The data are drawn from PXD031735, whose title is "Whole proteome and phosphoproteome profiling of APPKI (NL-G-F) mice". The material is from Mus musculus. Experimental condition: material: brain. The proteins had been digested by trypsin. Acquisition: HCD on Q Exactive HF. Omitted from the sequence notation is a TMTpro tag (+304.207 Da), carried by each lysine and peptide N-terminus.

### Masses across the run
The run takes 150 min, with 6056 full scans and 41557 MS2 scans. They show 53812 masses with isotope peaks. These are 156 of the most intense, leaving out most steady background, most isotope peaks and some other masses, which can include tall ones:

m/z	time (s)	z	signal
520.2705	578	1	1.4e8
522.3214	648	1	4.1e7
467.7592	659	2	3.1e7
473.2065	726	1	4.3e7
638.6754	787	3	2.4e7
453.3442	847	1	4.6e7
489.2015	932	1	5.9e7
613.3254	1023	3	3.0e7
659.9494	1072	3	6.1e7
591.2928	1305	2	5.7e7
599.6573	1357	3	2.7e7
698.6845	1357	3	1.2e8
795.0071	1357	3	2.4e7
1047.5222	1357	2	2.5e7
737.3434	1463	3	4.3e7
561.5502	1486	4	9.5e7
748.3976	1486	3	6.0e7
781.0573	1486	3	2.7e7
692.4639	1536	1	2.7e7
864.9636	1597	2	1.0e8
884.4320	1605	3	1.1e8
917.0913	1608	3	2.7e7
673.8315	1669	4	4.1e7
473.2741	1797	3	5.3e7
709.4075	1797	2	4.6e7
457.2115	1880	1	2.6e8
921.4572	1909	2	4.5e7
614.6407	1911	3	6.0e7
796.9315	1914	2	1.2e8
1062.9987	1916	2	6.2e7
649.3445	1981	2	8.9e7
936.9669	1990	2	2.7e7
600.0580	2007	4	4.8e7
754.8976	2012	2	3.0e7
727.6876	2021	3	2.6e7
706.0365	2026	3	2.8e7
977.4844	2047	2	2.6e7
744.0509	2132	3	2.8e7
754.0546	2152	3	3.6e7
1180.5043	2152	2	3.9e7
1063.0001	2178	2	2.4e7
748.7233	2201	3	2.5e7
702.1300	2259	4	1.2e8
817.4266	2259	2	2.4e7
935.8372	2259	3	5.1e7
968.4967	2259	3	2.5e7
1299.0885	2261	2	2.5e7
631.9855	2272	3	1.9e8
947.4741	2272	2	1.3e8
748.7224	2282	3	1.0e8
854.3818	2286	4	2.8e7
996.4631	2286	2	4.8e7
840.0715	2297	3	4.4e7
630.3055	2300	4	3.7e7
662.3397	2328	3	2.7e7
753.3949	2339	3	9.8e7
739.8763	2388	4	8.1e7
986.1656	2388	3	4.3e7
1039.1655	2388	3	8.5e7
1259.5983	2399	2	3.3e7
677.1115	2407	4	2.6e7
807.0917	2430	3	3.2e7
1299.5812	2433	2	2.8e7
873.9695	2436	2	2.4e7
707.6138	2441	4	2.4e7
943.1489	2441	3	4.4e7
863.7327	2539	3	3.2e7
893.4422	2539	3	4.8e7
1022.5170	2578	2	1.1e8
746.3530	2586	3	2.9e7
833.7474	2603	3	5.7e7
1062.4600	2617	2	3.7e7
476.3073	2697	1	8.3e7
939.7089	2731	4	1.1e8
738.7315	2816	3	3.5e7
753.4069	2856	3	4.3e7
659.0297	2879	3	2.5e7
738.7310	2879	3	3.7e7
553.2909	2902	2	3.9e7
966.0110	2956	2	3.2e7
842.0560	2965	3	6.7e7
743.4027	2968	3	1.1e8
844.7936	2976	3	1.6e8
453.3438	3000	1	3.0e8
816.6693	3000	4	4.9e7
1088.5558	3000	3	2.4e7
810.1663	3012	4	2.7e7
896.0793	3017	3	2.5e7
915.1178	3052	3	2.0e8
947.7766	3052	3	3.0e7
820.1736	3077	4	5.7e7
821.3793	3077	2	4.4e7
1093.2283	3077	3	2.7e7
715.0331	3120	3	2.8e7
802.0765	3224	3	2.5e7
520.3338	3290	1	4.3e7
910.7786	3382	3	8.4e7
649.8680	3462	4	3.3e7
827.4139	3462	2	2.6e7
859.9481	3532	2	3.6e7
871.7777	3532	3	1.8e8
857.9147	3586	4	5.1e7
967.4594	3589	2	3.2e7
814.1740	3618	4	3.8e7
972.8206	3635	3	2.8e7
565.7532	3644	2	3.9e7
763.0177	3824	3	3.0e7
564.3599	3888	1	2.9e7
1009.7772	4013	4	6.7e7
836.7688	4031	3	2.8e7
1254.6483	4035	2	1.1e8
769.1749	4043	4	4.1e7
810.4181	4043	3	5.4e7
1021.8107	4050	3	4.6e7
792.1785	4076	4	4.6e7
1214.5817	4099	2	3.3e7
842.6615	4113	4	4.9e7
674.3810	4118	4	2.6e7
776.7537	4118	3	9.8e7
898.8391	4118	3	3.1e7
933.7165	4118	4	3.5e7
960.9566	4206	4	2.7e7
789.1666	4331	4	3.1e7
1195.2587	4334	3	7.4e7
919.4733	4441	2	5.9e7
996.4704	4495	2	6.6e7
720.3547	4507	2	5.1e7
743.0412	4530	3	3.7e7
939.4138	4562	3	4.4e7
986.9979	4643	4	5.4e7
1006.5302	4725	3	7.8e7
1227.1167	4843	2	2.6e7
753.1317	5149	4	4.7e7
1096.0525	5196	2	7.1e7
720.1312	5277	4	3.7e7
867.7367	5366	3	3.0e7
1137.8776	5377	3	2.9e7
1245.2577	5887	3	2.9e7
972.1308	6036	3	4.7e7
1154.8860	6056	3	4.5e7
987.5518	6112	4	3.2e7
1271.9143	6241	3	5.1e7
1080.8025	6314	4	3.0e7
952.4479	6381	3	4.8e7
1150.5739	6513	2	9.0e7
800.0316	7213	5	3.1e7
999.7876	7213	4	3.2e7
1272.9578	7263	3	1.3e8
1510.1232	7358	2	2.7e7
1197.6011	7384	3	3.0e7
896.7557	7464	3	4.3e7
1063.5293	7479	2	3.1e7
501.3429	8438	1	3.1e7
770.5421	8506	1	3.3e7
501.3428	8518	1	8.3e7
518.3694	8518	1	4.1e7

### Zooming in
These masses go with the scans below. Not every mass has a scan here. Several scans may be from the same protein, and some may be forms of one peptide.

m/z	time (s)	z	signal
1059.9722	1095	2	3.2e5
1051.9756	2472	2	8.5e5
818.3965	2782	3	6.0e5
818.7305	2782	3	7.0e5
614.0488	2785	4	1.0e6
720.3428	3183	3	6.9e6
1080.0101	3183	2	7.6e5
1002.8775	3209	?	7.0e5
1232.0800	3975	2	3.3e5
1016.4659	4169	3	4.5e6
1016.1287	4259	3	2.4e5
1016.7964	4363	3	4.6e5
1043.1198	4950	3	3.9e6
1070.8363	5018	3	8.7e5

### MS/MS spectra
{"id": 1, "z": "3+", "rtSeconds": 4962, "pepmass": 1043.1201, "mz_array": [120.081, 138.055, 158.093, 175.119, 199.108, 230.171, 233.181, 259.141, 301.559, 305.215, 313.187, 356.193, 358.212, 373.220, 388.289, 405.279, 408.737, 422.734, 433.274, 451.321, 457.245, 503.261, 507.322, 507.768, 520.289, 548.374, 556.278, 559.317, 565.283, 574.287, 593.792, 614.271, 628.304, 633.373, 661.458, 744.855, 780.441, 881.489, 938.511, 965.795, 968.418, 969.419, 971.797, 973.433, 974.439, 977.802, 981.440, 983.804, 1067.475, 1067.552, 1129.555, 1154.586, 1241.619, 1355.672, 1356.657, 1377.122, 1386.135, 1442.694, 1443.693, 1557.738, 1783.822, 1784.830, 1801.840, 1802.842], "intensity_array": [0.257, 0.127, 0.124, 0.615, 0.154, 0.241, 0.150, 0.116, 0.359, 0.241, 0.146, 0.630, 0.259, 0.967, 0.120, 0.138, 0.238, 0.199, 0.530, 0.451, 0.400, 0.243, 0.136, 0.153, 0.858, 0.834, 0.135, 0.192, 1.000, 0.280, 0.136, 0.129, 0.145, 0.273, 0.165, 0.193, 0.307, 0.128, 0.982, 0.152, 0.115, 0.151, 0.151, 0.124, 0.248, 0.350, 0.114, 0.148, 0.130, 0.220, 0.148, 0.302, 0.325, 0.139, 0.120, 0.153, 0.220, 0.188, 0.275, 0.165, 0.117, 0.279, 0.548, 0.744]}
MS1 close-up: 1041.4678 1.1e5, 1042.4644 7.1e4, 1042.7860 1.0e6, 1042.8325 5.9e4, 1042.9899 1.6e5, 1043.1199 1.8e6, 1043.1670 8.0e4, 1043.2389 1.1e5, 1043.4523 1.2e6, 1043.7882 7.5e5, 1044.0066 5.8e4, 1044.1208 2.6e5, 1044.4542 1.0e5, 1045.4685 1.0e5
Annotated peaks: 120.081: imm. F, 158.093: y1-17, 175.119: y1, 199.108: internal-PT, 259.141: y2-17, 305.215: whole tag, 356.193: y3-17, 358.212: b4-98^2, 373.220: y3, 405.279: a1, 422.734: b5-98^2, 433.274: b1, 503.261: y4-17, 520.289: y4, 559.317: b3-98, 614.271: b8-98^2, 633.373: y5, 780.441: y6, 881.489: y7, 938.511: y8, 1067.552: y9, 1154.586: y10, 1241.619: y11, 1355.672: y12, 1442.694: y13, 1443.693: y13 13C, 1783.822: y17-18, 1784.830: y17-18 13C, 1801.840: y17, 1802.842: y17 13C
Rank 1: QGS[+79.9663]RES[+79.9663]TDGSTNSNSSEGTFIFPTR selected as M+1 (0.50); alternatively QGS[+79.9663]RESTDGS[+79.9663]TNSNSSEGTFIFPTR selected as M+1 (0.15); alternatively QGS[+79.9663]REST[+79.9663]DGSTNSNSSEGTFIFPTR selected as M+1 (0.15); alternatively QGS[+79.9663]RESTDGST[+79.9663]NSNSSEGTFIFPTR selected as M+1 (0.10)
Source protein: Regulating synaptic membrane exocytosis protein 3 (Rims3, Q80U57)

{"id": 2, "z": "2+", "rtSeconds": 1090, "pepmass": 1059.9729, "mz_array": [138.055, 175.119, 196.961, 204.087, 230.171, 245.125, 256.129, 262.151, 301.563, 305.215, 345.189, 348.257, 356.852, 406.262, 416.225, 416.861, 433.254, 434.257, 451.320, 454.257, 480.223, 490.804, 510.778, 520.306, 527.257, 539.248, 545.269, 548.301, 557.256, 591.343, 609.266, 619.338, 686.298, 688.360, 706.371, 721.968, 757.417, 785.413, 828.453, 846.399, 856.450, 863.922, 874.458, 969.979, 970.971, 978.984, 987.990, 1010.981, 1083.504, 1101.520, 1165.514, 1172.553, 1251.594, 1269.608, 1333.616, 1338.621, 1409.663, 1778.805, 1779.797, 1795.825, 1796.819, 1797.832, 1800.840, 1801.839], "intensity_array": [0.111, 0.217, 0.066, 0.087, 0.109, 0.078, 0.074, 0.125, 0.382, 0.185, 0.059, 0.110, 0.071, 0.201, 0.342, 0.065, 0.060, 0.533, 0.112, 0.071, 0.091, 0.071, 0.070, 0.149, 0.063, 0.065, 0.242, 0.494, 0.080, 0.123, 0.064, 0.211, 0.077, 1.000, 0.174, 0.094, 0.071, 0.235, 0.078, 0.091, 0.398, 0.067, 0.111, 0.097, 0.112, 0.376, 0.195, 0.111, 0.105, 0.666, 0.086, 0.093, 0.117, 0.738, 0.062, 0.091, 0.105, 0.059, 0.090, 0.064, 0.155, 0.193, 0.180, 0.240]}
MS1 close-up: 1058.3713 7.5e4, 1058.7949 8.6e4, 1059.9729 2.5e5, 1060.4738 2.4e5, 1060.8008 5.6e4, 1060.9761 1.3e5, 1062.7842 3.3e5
Annotated peaks: 175.119: y1, 245.125: y2-17, 256.129: internal-PGT, 262.151: y2, 305.215: whole tag, 345.189: y3-64, 406.262: a1, 416.225: y4-64, 434.257: b1, 480.223: y4, 520.306: a2, 545.269: y5-64, 548.301: b2, 557.256: internal-PGTTAE, 591.343: a3, 609.266: y5, 619.338: b3, 688.360: b4-98, 785.413: b5-98, 846.399: y8-64, 856.450: b6-98, 1010.981: precursor-98^2, 1101.520: y11-64, 1165.514: y11, 1172.553: y12-64, 1269.608: y13-64, 1333.616: y13
Rank 1: ENAS[+79.9663]PAPGTTAEEAM[+15.9949]SR (0.55); alternatively ENASPAPGT[+79.9663]TAEEAM[+15.9949]SR (0.25); alternatively ENASPAPGTT[+79.9663]AEEAM[+15.9949]SR (0.20)
Source protein: Large proline-rich protein BAG6 (Bag6, Q9Z1R2)

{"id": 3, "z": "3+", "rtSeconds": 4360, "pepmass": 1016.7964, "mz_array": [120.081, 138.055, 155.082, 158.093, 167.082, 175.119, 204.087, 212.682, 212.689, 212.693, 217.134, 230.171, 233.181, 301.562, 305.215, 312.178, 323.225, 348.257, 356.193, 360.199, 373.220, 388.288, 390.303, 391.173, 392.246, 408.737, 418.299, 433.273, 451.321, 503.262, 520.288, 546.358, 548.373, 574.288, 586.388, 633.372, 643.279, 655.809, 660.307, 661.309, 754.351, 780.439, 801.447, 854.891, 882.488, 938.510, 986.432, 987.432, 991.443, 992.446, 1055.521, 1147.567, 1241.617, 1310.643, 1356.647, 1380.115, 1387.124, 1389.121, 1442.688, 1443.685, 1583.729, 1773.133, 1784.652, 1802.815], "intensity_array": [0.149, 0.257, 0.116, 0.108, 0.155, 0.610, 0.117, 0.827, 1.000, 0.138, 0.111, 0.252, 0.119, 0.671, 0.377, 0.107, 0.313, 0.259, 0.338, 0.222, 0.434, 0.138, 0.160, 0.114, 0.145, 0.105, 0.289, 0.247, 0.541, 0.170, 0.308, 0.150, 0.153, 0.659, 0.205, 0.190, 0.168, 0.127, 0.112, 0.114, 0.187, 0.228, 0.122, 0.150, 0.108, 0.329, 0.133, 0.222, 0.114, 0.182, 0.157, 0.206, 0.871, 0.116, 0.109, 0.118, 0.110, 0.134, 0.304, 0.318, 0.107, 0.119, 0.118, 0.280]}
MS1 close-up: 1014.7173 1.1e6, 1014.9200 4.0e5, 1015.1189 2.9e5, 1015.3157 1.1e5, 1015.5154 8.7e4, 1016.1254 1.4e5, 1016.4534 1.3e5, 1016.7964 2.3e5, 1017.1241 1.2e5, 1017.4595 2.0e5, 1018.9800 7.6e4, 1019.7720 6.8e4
Annotated peaks: 120.081: imm. F, 158.093: y1-17, 175.119: y1, 305.215: whole tag, 356.193: y3-17, 373.220: y3, 433.273: b1, 503.262: y4-17, 520.288: y4, 574.288: b8-98^2, 633.372: y5, 643.279: b9-17^2, 780.439: y6, 854.891: b14-98^2, 938.510: y8, 1147.567: b8-98, 1241.617: y11, 1356.647: y12, 1443.685: y13, 1802.815: y17
Rank 1: QGSRES[+79.9663]TDGSTNSN[+0.9840]SSEGTFIFPTR selected as M+1 (0.65); alternatively QGSRES[+79.9663]TDGSTN[+0.9840]SNSSEGTFIFPTR selected as M+1 (0.25)
Source protein: Regulating synaptic membrane exocytosis protein 3 (Rims3, Q80U57)

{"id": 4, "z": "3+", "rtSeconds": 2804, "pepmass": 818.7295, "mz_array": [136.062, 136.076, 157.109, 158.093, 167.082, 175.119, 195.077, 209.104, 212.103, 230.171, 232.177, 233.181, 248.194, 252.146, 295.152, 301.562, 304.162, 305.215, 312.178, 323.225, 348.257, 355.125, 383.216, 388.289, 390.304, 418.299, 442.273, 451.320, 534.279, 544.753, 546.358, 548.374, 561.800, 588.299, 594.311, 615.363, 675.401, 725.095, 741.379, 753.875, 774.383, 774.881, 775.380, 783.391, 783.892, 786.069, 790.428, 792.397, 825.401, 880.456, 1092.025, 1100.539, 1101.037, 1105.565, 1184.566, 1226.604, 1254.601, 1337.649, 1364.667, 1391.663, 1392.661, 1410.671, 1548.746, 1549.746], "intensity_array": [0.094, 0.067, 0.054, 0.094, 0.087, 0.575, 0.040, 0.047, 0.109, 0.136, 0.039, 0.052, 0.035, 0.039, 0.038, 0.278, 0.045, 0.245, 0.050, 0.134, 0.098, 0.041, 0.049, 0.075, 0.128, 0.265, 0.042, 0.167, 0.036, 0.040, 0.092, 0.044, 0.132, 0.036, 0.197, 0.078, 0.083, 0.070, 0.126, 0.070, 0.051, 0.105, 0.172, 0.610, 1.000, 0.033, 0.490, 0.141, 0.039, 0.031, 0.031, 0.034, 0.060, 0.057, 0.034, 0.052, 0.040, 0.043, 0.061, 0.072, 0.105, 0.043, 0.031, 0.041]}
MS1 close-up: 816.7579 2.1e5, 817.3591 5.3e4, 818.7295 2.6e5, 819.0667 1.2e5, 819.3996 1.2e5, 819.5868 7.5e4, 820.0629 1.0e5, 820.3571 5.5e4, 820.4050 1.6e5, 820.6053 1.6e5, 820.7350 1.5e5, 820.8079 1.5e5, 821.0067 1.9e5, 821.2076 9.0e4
Annotated peaks: 136.076: imm. Y, 157.109: y1-18, 158.093: y1-17, 175.119: y1, 209.104: internal-AH, 212.103: internal-PN, 295.152: y2-17, 305.215: whole tag, 312.178: y2, 383.216: y3, 390.304: a1, 418.299: b1, 546.358: b2, 561.800: y9^2, 594.311: y5, 675.401: b3, 741.379: y6, 783.391: y13-98^2, 783.892: y13-98^2 13C, 790.428: b4, 880.456: y7-17, 1105.565: y9-17
Rank 1: LQEDPNYS[+79.9663]PQRFPNAHR selected as M+1 (0.99)
Source protein: Large proline-rich protein BAG6 (Bag6, Q9Z1R2)

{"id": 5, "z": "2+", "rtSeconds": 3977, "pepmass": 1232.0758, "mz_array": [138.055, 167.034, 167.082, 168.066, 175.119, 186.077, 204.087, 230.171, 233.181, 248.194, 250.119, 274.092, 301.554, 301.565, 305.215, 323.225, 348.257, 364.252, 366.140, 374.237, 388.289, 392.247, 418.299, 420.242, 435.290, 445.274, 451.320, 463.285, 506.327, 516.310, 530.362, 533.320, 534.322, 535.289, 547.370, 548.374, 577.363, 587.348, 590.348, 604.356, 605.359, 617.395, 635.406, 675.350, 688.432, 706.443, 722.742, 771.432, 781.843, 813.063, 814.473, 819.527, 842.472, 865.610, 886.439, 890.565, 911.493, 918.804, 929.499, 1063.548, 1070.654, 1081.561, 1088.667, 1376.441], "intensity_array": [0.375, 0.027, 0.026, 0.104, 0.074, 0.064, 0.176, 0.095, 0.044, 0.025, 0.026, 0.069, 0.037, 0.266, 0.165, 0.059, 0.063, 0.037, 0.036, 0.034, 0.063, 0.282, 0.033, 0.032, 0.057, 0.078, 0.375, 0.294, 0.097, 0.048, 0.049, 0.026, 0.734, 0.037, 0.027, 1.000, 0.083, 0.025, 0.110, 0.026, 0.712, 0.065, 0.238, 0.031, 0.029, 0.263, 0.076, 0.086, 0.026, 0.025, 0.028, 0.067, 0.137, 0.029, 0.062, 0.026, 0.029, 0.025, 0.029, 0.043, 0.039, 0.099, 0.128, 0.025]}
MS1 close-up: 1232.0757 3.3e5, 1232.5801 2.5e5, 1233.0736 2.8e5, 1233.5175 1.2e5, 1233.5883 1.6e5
Annotated peaks: 305.215: whole tag, 364.252: a1, 392.247: b1, 435.290: a2, 445.274: b2-18, 451.320: y1, 463.285: b2, 506.327: a3, 516.310: b3-18, 530.362: y2-18, 534.322: b3, 548.374: y2, 577.363: a4, 587.348: b4-18, 605.359: b4, 617.395: y3-18, 635.406: y3, 688.432: y4-18, 706.443: y4, 771.432: b6-98, 819.527: y5, 842.472: b7-98, 890.565: y6, 929.499: b8-98, 1070.654: y8-18, 1088.667: y8
Rank 1: SAAAPS[+79.9663]ASS[+79.9663]T[+79.9663]PTAIASPK (0.70); alternatively SAAAPSAS[+79.9663]S[+79.9663]T[+79.9663]PTAIASPK (0.20); alternatively SAAAPS[+79.9663]AS[+79.9663]ST[+79.9663]PTAIASPK (0.05)
Source protein: Gamma-aminobutyric acid receptor subunit alpha-3 (Gabra3, P26049)

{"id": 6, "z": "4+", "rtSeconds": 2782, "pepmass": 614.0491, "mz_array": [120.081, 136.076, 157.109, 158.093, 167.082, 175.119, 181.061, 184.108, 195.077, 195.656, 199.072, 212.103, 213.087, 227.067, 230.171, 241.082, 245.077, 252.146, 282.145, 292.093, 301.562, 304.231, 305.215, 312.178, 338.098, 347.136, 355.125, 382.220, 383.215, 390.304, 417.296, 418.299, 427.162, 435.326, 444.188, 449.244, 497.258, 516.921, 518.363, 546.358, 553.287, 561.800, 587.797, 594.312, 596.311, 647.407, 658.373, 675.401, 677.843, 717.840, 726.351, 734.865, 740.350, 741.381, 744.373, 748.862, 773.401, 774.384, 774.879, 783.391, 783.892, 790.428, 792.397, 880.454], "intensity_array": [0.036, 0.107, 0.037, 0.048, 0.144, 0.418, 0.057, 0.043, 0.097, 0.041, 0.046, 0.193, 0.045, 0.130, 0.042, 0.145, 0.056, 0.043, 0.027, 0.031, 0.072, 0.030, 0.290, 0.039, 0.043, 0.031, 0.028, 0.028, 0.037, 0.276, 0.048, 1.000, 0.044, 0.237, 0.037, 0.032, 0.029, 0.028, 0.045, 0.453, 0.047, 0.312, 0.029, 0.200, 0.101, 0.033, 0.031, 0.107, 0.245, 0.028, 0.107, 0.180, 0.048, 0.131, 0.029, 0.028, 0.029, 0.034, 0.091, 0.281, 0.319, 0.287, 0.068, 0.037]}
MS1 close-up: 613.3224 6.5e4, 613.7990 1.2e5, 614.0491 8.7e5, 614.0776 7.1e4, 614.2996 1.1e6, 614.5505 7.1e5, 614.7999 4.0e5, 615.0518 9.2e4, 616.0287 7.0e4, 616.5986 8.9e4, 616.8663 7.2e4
Annotated peaks: 120.081: imm. F, 136.076: imm. Y, 157.109: y1-18, 158.093: y1-17, 175.119: y1, 184.108: internal-PN-28, 212.103: internal-PN, 213.087: internal-DP, 227.067: internal-ED-18, 245.077: internal-ED, 305.215: whole tag, 312.178: y2, 382.220: internal-PQR, 383.215: y3, 390.304: a1, 418.299: b1, 449.244: y7^2, 497.258: y4, 518.363: a2, 546.358: b2, 553.287: y9-17^2, 561.800: y9^2, 594.312: y5, 596.311: y10-98^2, 647.407: a3, 658.373: b3-17, 675.401: b3, 677.843: y11-98^2, 734.865: y12-98^2, 741.381: y6, 773.401: b4-17, 783.391: y13-98^2, 783.892: y13-98^2 13C, 790.428: b4, 880.454: y7-17
Rank 1: LQEDPNYS[+79.9663]PQRFPNAHR (0.99)
Source protein: Large proline-rich protein BAG6 (Bag6, Q9Z1R2)

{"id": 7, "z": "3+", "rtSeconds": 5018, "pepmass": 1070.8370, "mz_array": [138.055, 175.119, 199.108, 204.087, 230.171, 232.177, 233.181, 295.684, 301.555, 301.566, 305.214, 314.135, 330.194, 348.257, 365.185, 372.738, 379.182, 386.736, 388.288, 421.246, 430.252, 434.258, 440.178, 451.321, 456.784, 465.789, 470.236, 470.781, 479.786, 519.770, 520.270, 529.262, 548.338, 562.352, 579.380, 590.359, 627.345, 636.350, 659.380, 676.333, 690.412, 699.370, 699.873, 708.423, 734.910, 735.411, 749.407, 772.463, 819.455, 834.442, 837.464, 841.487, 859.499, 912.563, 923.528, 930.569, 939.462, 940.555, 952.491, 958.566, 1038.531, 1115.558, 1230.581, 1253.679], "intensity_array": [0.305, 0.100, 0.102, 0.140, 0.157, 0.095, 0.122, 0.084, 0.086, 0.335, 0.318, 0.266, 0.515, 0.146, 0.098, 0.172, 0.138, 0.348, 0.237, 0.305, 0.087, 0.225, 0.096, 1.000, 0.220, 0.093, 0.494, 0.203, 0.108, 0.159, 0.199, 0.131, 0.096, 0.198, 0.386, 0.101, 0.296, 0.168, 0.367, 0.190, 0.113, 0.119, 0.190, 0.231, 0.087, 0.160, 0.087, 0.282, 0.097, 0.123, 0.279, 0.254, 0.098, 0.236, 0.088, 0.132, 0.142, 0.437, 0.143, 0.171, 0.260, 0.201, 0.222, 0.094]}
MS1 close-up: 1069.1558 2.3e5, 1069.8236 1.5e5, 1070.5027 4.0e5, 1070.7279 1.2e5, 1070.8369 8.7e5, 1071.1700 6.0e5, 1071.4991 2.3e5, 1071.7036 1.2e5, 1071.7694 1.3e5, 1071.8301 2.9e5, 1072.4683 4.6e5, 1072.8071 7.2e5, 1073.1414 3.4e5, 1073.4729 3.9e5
Annotated peaks: 199.108: internal-PT, 295.684: b2^2, 305.214: whole tag, 314.135: internal-PTD, 330.194: b3-98^2, 379.182: b3^2, 386.736: b4-98^2, 430.252: b5-98^2, 434.258: b1, 451.321: y1, 470.236: b5-18^2, 479.786: b6-98^2, 519.770: b6-18^2, 520.270: b6-18^2 13C, 579.380: y2, 590.359: b2, 636.350: b9-98^2, 659.380: b3-98, 676.333: b9-18^2, 690.412: y3-18, 708.423: y3, 772.463: b4-98, 819.455: y4-18, 837.464: y4, 859.499: b5-98, 939.462: b5-18, 952.491: y5, 958.566: b6-98, 1038.531: b6-18, 1115.558: y6, 1230.581: y7
Rank 1: ERS[+79.9663]LSVPTDS[+79.9663]GVTSVDYDEEQK selected as M+1 (0.30); alternatively ERS[+79.9663]LSVPT[+79.9663]DSGVTSVDYDEEQK selected as M+1 (0.25); alternatively ERS[+79.9663]LSVPTDSGVT[+79.9663]SVDYDEEQK selected as M+1 (0.20); alternatively ERS[+79.9663]LSVPTDSGVTS[+79.9663]VDYDEEQK selected as M+1 (0.20)
Source protein: NHS-like protein 2 (Nhsl2, B1AXH1)

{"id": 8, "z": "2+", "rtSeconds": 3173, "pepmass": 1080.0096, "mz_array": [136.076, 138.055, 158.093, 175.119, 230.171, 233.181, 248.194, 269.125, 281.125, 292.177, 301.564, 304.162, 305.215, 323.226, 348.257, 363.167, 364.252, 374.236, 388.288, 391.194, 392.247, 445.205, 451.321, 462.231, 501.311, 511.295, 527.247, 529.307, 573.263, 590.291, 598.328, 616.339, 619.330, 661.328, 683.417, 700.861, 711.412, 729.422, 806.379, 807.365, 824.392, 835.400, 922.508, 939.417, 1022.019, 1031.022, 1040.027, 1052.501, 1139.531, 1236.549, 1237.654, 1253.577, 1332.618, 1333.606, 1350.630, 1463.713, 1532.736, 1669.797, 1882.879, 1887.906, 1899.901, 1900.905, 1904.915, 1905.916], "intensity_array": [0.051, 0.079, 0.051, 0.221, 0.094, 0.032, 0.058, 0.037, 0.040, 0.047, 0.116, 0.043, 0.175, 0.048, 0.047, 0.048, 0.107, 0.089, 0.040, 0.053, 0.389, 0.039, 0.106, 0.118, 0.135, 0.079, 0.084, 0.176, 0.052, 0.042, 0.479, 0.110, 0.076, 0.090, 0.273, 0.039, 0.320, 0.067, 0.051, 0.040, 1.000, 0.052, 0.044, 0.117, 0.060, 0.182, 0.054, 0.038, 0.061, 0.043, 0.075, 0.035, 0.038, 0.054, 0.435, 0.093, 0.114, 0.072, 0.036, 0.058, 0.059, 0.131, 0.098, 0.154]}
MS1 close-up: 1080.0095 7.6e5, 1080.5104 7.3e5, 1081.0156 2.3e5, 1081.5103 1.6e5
Annotated peaks: 136.076: imm. Y, 158.093: y1-17, 175.119: y1, 304.162: y2, 305.215: whole tag, 363.167: internal-YAQ, 364.252: a1, 391.194: y3, 392.247: b1, 445.205: y4-17, 462.231: y4, 501.311: a2, 511.295: b2-18, 527.247: internal-PNSLD, 529.307: b2, 573.263: y5-17, 590.291: y5, 598.328: b3-98, 619.330: b9-98^2, 661.328: y6, 700.861: b10-98^2, 711.412: b4-98, 806.379: y7-18, 807.365: y7-17, 824.392: y7, 835.400: y15-98^2, 922.508: b6-98, 939.417: y8, 1031.022: precursor-98^2, 1052.501: y9, 1139.531: y10, 1236.549: y11-17, 1237.654: b9-98, 1253.577: y11, 1332.618: y12-18, 1333.606: y12-17, 1350.630: y12, 1463.713: y13, 1532.736: y14-98, 1669.797: y15-98
Rank 1: SHS[+79.9663]LPNSLDYAQASER (0.99)
Source protein: Regulator of microtubule dynamics protein 3 (Rmdn3, Q3UJU9)

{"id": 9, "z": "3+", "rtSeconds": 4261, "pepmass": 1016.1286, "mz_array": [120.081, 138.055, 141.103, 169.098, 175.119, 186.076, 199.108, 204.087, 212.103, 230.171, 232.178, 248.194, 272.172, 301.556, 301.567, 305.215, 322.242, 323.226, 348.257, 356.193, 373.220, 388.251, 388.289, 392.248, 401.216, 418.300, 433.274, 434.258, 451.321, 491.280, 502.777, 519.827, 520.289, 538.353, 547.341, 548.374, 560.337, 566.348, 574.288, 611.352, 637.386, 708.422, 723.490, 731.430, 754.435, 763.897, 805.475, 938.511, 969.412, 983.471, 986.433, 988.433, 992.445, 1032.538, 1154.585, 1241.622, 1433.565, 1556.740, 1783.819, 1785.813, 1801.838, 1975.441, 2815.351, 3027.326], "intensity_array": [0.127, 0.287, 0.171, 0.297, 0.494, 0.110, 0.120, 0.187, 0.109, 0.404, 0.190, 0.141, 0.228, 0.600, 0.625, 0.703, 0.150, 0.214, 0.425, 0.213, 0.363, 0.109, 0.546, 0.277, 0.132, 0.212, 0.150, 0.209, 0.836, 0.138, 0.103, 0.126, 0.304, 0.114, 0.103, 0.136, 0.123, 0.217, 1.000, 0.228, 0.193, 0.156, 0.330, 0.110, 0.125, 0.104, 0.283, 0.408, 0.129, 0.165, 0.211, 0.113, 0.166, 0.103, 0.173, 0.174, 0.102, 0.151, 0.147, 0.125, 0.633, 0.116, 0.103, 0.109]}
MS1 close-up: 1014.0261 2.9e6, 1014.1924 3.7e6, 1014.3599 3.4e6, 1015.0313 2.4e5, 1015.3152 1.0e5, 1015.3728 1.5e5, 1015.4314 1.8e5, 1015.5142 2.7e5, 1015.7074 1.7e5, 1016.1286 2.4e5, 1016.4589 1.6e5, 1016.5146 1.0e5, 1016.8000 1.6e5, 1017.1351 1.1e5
Annotated peaks: 120.081: imm. F, 175.119: y1, 305.215: whole tag, 356.193: y3-17, 373.220: y3, 433.274: b1, 520.289: y4, 574.288: b8-98^2, 938.511: y8, 983.471: precursor-98^3, 1032.538: b7-98, 1154.585: y10, 1241.622: y11, 1556.740: y14, 1783.819: y17-18, 1801.838: y17
Rank 1: QGS[+79.9663]RESTDGSTNSNSSEGTFIFPTR (0.50); alternatively QGSRES[+79.9663]TDGSTNSNSSEGTFIFPTR (0.30); alternatively QGSREST[+79.9663]DGSTNSNSSEGTFIFPTR (0.10)
Source protein: Regulating synaptic membrane exocytosis protein 3 (Rims3, Q80U57)

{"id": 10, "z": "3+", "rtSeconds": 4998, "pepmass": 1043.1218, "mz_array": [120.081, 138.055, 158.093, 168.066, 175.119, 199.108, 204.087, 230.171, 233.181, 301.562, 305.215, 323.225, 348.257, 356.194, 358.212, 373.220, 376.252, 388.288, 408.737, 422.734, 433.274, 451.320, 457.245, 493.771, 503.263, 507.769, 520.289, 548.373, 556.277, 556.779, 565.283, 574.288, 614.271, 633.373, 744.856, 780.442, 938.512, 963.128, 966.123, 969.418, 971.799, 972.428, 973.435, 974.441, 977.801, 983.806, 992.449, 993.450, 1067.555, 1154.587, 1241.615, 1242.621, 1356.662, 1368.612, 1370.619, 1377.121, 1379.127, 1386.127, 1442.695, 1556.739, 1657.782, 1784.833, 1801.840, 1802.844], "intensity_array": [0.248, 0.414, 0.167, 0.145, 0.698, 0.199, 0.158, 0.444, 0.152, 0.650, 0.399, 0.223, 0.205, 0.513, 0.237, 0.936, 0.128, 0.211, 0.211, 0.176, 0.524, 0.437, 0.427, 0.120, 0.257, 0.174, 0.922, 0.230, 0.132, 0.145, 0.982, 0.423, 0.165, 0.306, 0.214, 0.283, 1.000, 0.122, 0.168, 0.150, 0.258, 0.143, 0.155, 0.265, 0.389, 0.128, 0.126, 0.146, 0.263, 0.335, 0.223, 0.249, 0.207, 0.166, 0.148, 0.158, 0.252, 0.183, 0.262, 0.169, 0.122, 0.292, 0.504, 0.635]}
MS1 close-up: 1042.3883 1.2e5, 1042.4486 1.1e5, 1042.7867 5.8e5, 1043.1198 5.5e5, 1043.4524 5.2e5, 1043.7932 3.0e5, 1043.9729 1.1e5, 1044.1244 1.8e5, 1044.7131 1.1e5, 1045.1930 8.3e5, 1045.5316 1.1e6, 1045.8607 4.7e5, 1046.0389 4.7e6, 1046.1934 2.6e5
Annotated peaks: 120.081: imm. F, 158.093: y1-17, 175.119: y1, 199.108: internal-PT, 305.215: whole tag, 356.194: y3-17, 358.212: b4-98^2, 373.220: y3, 422.734: b5-98^2, 433.274: b1, 503.263: y4-17, 520.289: y4, 614.271: b8-98^2, 633.373: y5, 780.442: y6, 938.512: y8, 1067.555: y9, 1154.587: y10, 1241.615: y11, 1242.621: y11 13C, 1442.695: y13, 1556.739: y14, 1657.782: y15, 1801.840: y17, 1802.844: y17 13C
Rank 1: QGS[+79.9663]RES[+79.9663]TDGSTNSNSSEGTFIFPTR selected as M+1 (0.55); alternatively QGS[+79.9663]REST[+79.9663]DGSTNSNSSEGTFIFPTR selected as M+1 (0.20); alternatively QGS[+79.9663]RESTDGS[+79.9663]TNSNSSEGTFIFPTR selected as M+1 (0.15)
Source protein: Regulating synaptic membrane exocytosis protein 3 (Rims3, Q80U57)

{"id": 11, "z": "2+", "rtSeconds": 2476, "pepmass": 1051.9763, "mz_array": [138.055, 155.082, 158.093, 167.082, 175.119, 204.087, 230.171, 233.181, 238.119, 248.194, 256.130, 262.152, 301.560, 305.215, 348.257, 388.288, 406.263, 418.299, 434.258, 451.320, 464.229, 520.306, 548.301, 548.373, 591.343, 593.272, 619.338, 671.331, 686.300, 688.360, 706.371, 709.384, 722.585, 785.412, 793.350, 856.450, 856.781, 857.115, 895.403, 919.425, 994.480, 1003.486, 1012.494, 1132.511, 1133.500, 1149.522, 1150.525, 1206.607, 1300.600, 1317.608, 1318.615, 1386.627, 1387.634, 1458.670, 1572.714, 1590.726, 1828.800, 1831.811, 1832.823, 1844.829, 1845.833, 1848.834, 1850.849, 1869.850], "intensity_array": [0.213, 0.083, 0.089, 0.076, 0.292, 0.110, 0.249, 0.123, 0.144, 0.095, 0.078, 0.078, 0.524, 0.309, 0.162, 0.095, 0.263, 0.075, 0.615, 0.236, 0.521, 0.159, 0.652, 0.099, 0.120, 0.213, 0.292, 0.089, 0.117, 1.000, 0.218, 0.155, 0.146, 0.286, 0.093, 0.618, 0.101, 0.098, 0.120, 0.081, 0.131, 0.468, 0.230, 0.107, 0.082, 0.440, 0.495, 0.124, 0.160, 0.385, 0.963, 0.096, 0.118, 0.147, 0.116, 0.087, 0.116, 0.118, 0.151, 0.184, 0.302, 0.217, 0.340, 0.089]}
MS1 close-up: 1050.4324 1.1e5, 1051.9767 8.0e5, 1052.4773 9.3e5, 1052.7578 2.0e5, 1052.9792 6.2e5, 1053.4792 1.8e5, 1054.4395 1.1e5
Annotated peaks: 155.082: internal-PG, 158.093: y1-17, 175.119: y1, 238.119: internal-PGT-18, 256.130: internal-PGT, 262.152: y2, 305.215: whole tag, 406.263: a1, 434.258: b1, 464.229: y4, 520.306: a2, 548.301: b2, 591.343: a3, 593.272: y5, 619.338: b3, 688.360: b4-98, 785.412: b5-98, 793.350: y7, 856.450: b6-98, 1149.522: y11, 1150.525: y11 13C, 1317.608: y13, 1386.627: y14-98, 1387.634: y14-98 13C
Rank 1: ENAS[+79.9663]PAPGTTAEEAMSR (0.99)
Source protein: Large proline-rich protein BAG6 (Bag6, Q9Z1R2)

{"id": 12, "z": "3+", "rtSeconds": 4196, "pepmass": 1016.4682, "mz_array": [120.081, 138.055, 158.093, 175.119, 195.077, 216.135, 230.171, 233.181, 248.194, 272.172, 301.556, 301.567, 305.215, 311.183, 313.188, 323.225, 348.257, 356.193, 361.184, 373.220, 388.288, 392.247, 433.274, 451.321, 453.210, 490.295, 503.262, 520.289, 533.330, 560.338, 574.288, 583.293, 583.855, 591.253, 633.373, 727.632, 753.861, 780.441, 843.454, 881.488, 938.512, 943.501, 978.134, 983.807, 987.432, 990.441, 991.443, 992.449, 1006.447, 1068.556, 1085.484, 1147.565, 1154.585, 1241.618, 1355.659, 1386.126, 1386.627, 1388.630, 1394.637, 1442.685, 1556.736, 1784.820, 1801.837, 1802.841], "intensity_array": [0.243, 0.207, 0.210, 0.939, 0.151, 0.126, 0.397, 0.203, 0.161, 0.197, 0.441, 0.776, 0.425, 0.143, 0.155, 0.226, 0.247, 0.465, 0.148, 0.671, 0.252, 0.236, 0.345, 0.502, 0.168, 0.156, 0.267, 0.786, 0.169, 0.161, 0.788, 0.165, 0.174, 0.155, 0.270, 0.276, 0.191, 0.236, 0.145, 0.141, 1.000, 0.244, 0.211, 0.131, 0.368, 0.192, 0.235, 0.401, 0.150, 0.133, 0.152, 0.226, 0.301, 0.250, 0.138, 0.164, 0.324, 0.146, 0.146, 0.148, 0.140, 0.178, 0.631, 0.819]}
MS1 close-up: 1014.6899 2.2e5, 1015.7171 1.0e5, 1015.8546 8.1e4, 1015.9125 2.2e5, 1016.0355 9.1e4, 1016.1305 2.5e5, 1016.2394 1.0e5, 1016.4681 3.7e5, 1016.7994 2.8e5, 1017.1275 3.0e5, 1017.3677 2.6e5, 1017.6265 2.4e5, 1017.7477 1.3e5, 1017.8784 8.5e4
Annotated peaks: 120.081: imm. F, 158.093: y1-17, 175.119: y1, 305.215: whole tag, 356.193: y3-17, 373.220: y3, 433.274: b1, 490.295: b2, 503.262: y4-17, 520.289: y4, 574.288: b8-98^2, 633.373: y5, 753.861: b12-98^2, 780.441: y6, 881.488: y7, 938.512: y8, 1147.565: b8-98, 1154.585: y10, 1241.618: y11, 1355.659: y12, 1442.685: y13, 1556.736: y14, 1784.820: y17-17, 1801.837: y17, 1802.841: y17 13C
Rank 1: QGS[+79.9663]RESTDGSTNSNSSEGTFIFPTR selected as M+1 (0.55); alternatively QGSRES[+79.9663]TDGSTNSNSSEGTFIFPTR selected as M+1 (0.35); alternatively QGSREST[+79.9663]DGSTNSNSSEGTFIFPTR selected as M+1 (0.05)
Source protein: Regulating synaptic membrane exocytosis protein 3 (Rims3, Q80U57)

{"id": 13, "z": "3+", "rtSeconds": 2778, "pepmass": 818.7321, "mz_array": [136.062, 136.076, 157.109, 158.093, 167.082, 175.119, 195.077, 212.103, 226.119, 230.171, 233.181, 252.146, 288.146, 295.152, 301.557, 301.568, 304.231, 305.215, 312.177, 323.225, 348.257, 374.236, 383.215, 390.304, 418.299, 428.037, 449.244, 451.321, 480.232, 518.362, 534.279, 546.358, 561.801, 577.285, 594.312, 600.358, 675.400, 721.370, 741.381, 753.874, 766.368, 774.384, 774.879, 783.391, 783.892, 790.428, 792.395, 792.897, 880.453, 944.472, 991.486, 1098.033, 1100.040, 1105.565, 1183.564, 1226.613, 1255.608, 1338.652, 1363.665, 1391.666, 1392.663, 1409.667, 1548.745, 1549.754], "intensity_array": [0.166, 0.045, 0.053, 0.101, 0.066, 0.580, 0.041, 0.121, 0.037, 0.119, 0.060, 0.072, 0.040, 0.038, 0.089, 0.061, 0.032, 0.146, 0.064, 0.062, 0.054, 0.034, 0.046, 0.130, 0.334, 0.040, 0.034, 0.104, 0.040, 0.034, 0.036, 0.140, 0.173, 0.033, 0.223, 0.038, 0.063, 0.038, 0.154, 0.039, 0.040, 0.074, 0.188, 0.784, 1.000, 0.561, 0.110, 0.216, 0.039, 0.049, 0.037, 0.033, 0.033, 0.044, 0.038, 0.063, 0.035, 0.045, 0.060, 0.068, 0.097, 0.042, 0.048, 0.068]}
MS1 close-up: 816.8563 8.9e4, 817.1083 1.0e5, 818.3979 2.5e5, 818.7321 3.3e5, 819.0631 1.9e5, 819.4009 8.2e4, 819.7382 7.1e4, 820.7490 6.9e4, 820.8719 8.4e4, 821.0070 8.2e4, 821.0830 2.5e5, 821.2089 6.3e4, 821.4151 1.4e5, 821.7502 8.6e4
Annotated peaks: 136.076: imm. Y, 157.109: y1-18, 158.093: y1-17, 175.119: y1, 212.103: internal-PN, 226.119: internal-PQ, 295.152: y2-17, 305.215: whole tag, 312.177: y2, 383.215: y3, 390.304: a1, 418.299: b1, 449.244: y7^2, 480.232: y4-17, 518.362: a2, 546.358: b2, 561.801: y9^2, 577.285: y5-17, 594.312: y5, 675.400: b3, 741.381: y6, 783.391: y13-98^2, 783.892: y13-98^2 13C, 790.428: b4, 880.453: y7-17, 1105.565: y9-17
Rank 1: LQEDPNYS[+79.9663]PQRFPNAHR selected as M+1 (0.99)
Source protein: Large proline-rich protein BAG6 (Bag6, Q9Z1R2)

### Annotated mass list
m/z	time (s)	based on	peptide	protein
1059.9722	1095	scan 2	ENAS[+79.9663]PAPGTTAEEAM[+15.9949]SR (site uncertain)	Bag6
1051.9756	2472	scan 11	ENAS[+79.9663]PAPGTTAEEAMSR	Bag6
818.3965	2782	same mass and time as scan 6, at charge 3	LQEDPNYS[+79.9663]PQRFPNAHR	Bag6
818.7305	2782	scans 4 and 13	LQEDPNYS[+79.9663]PQRFPNAHR selected as M+1	Bag6
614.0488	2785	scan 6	LQEDPNYS[+79.9663]PQRFPNAHR	Bag6
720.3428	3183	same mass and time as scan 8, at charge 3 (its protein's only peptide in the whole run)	SHS[+79.9663]LPNSLDYAQASER	Rmdn3 (rests on one peptide)
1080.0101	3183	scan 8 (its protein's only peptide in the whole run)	SHS[+79.9663]LPNSLDYAQASER	Rmdn3 (rests on one peptide)
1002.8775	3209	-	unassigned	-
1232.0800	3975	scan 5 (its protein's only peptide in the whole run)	SAAAPS[+79.9663]ASS[+79.9663]T[+79.9663]PTAIASPK (site uncertain)	Gabra3 (rests on one peptide)
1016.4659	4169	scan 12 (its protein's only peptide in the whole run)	QGS[+79.9663]RESTDGSTNSNSSEGTFIFPTR selected as M+1 (site uncertain)	Rims3 (rests on one peptide)
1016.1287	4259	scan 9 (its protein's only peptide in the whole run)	QGS[+79.9663]RESTDGSTNSNSSEGTFIFPTR (site uncertain)	Rims3 (rests on one peptide)
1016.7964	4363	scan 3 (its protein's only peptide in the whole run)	QGSRES[+79.9663]TDGSTNSN[+0.9840]SSEGTFIFPTR selected as M+1 (uncertain)	Rims3 (rests on one peptide)
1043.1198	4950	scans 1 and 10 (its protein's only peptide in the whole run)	QGS[+79.9663]RES[+79.9663]TDGSTNSNSSEGTFIFPTR selected as M+1 (site uncertain)	Rims3 (rests on one peptide)
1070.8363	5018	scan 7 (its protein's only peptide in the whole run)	ERS[+79.9663]LSVPTDS[+79.9663]GVTSVDYDEEQK selected as M+1 (site uncertain)	Nhsl2 (rests on one peptide)

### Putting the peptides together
- Scans 2, 4, 6, 11 and 13: 2 peptides of Large proline-rich protein BAG6 (Bag6, Q9Z1R2). These scans cover residues 992-1008 and 1132-1148 of its 1154 residues.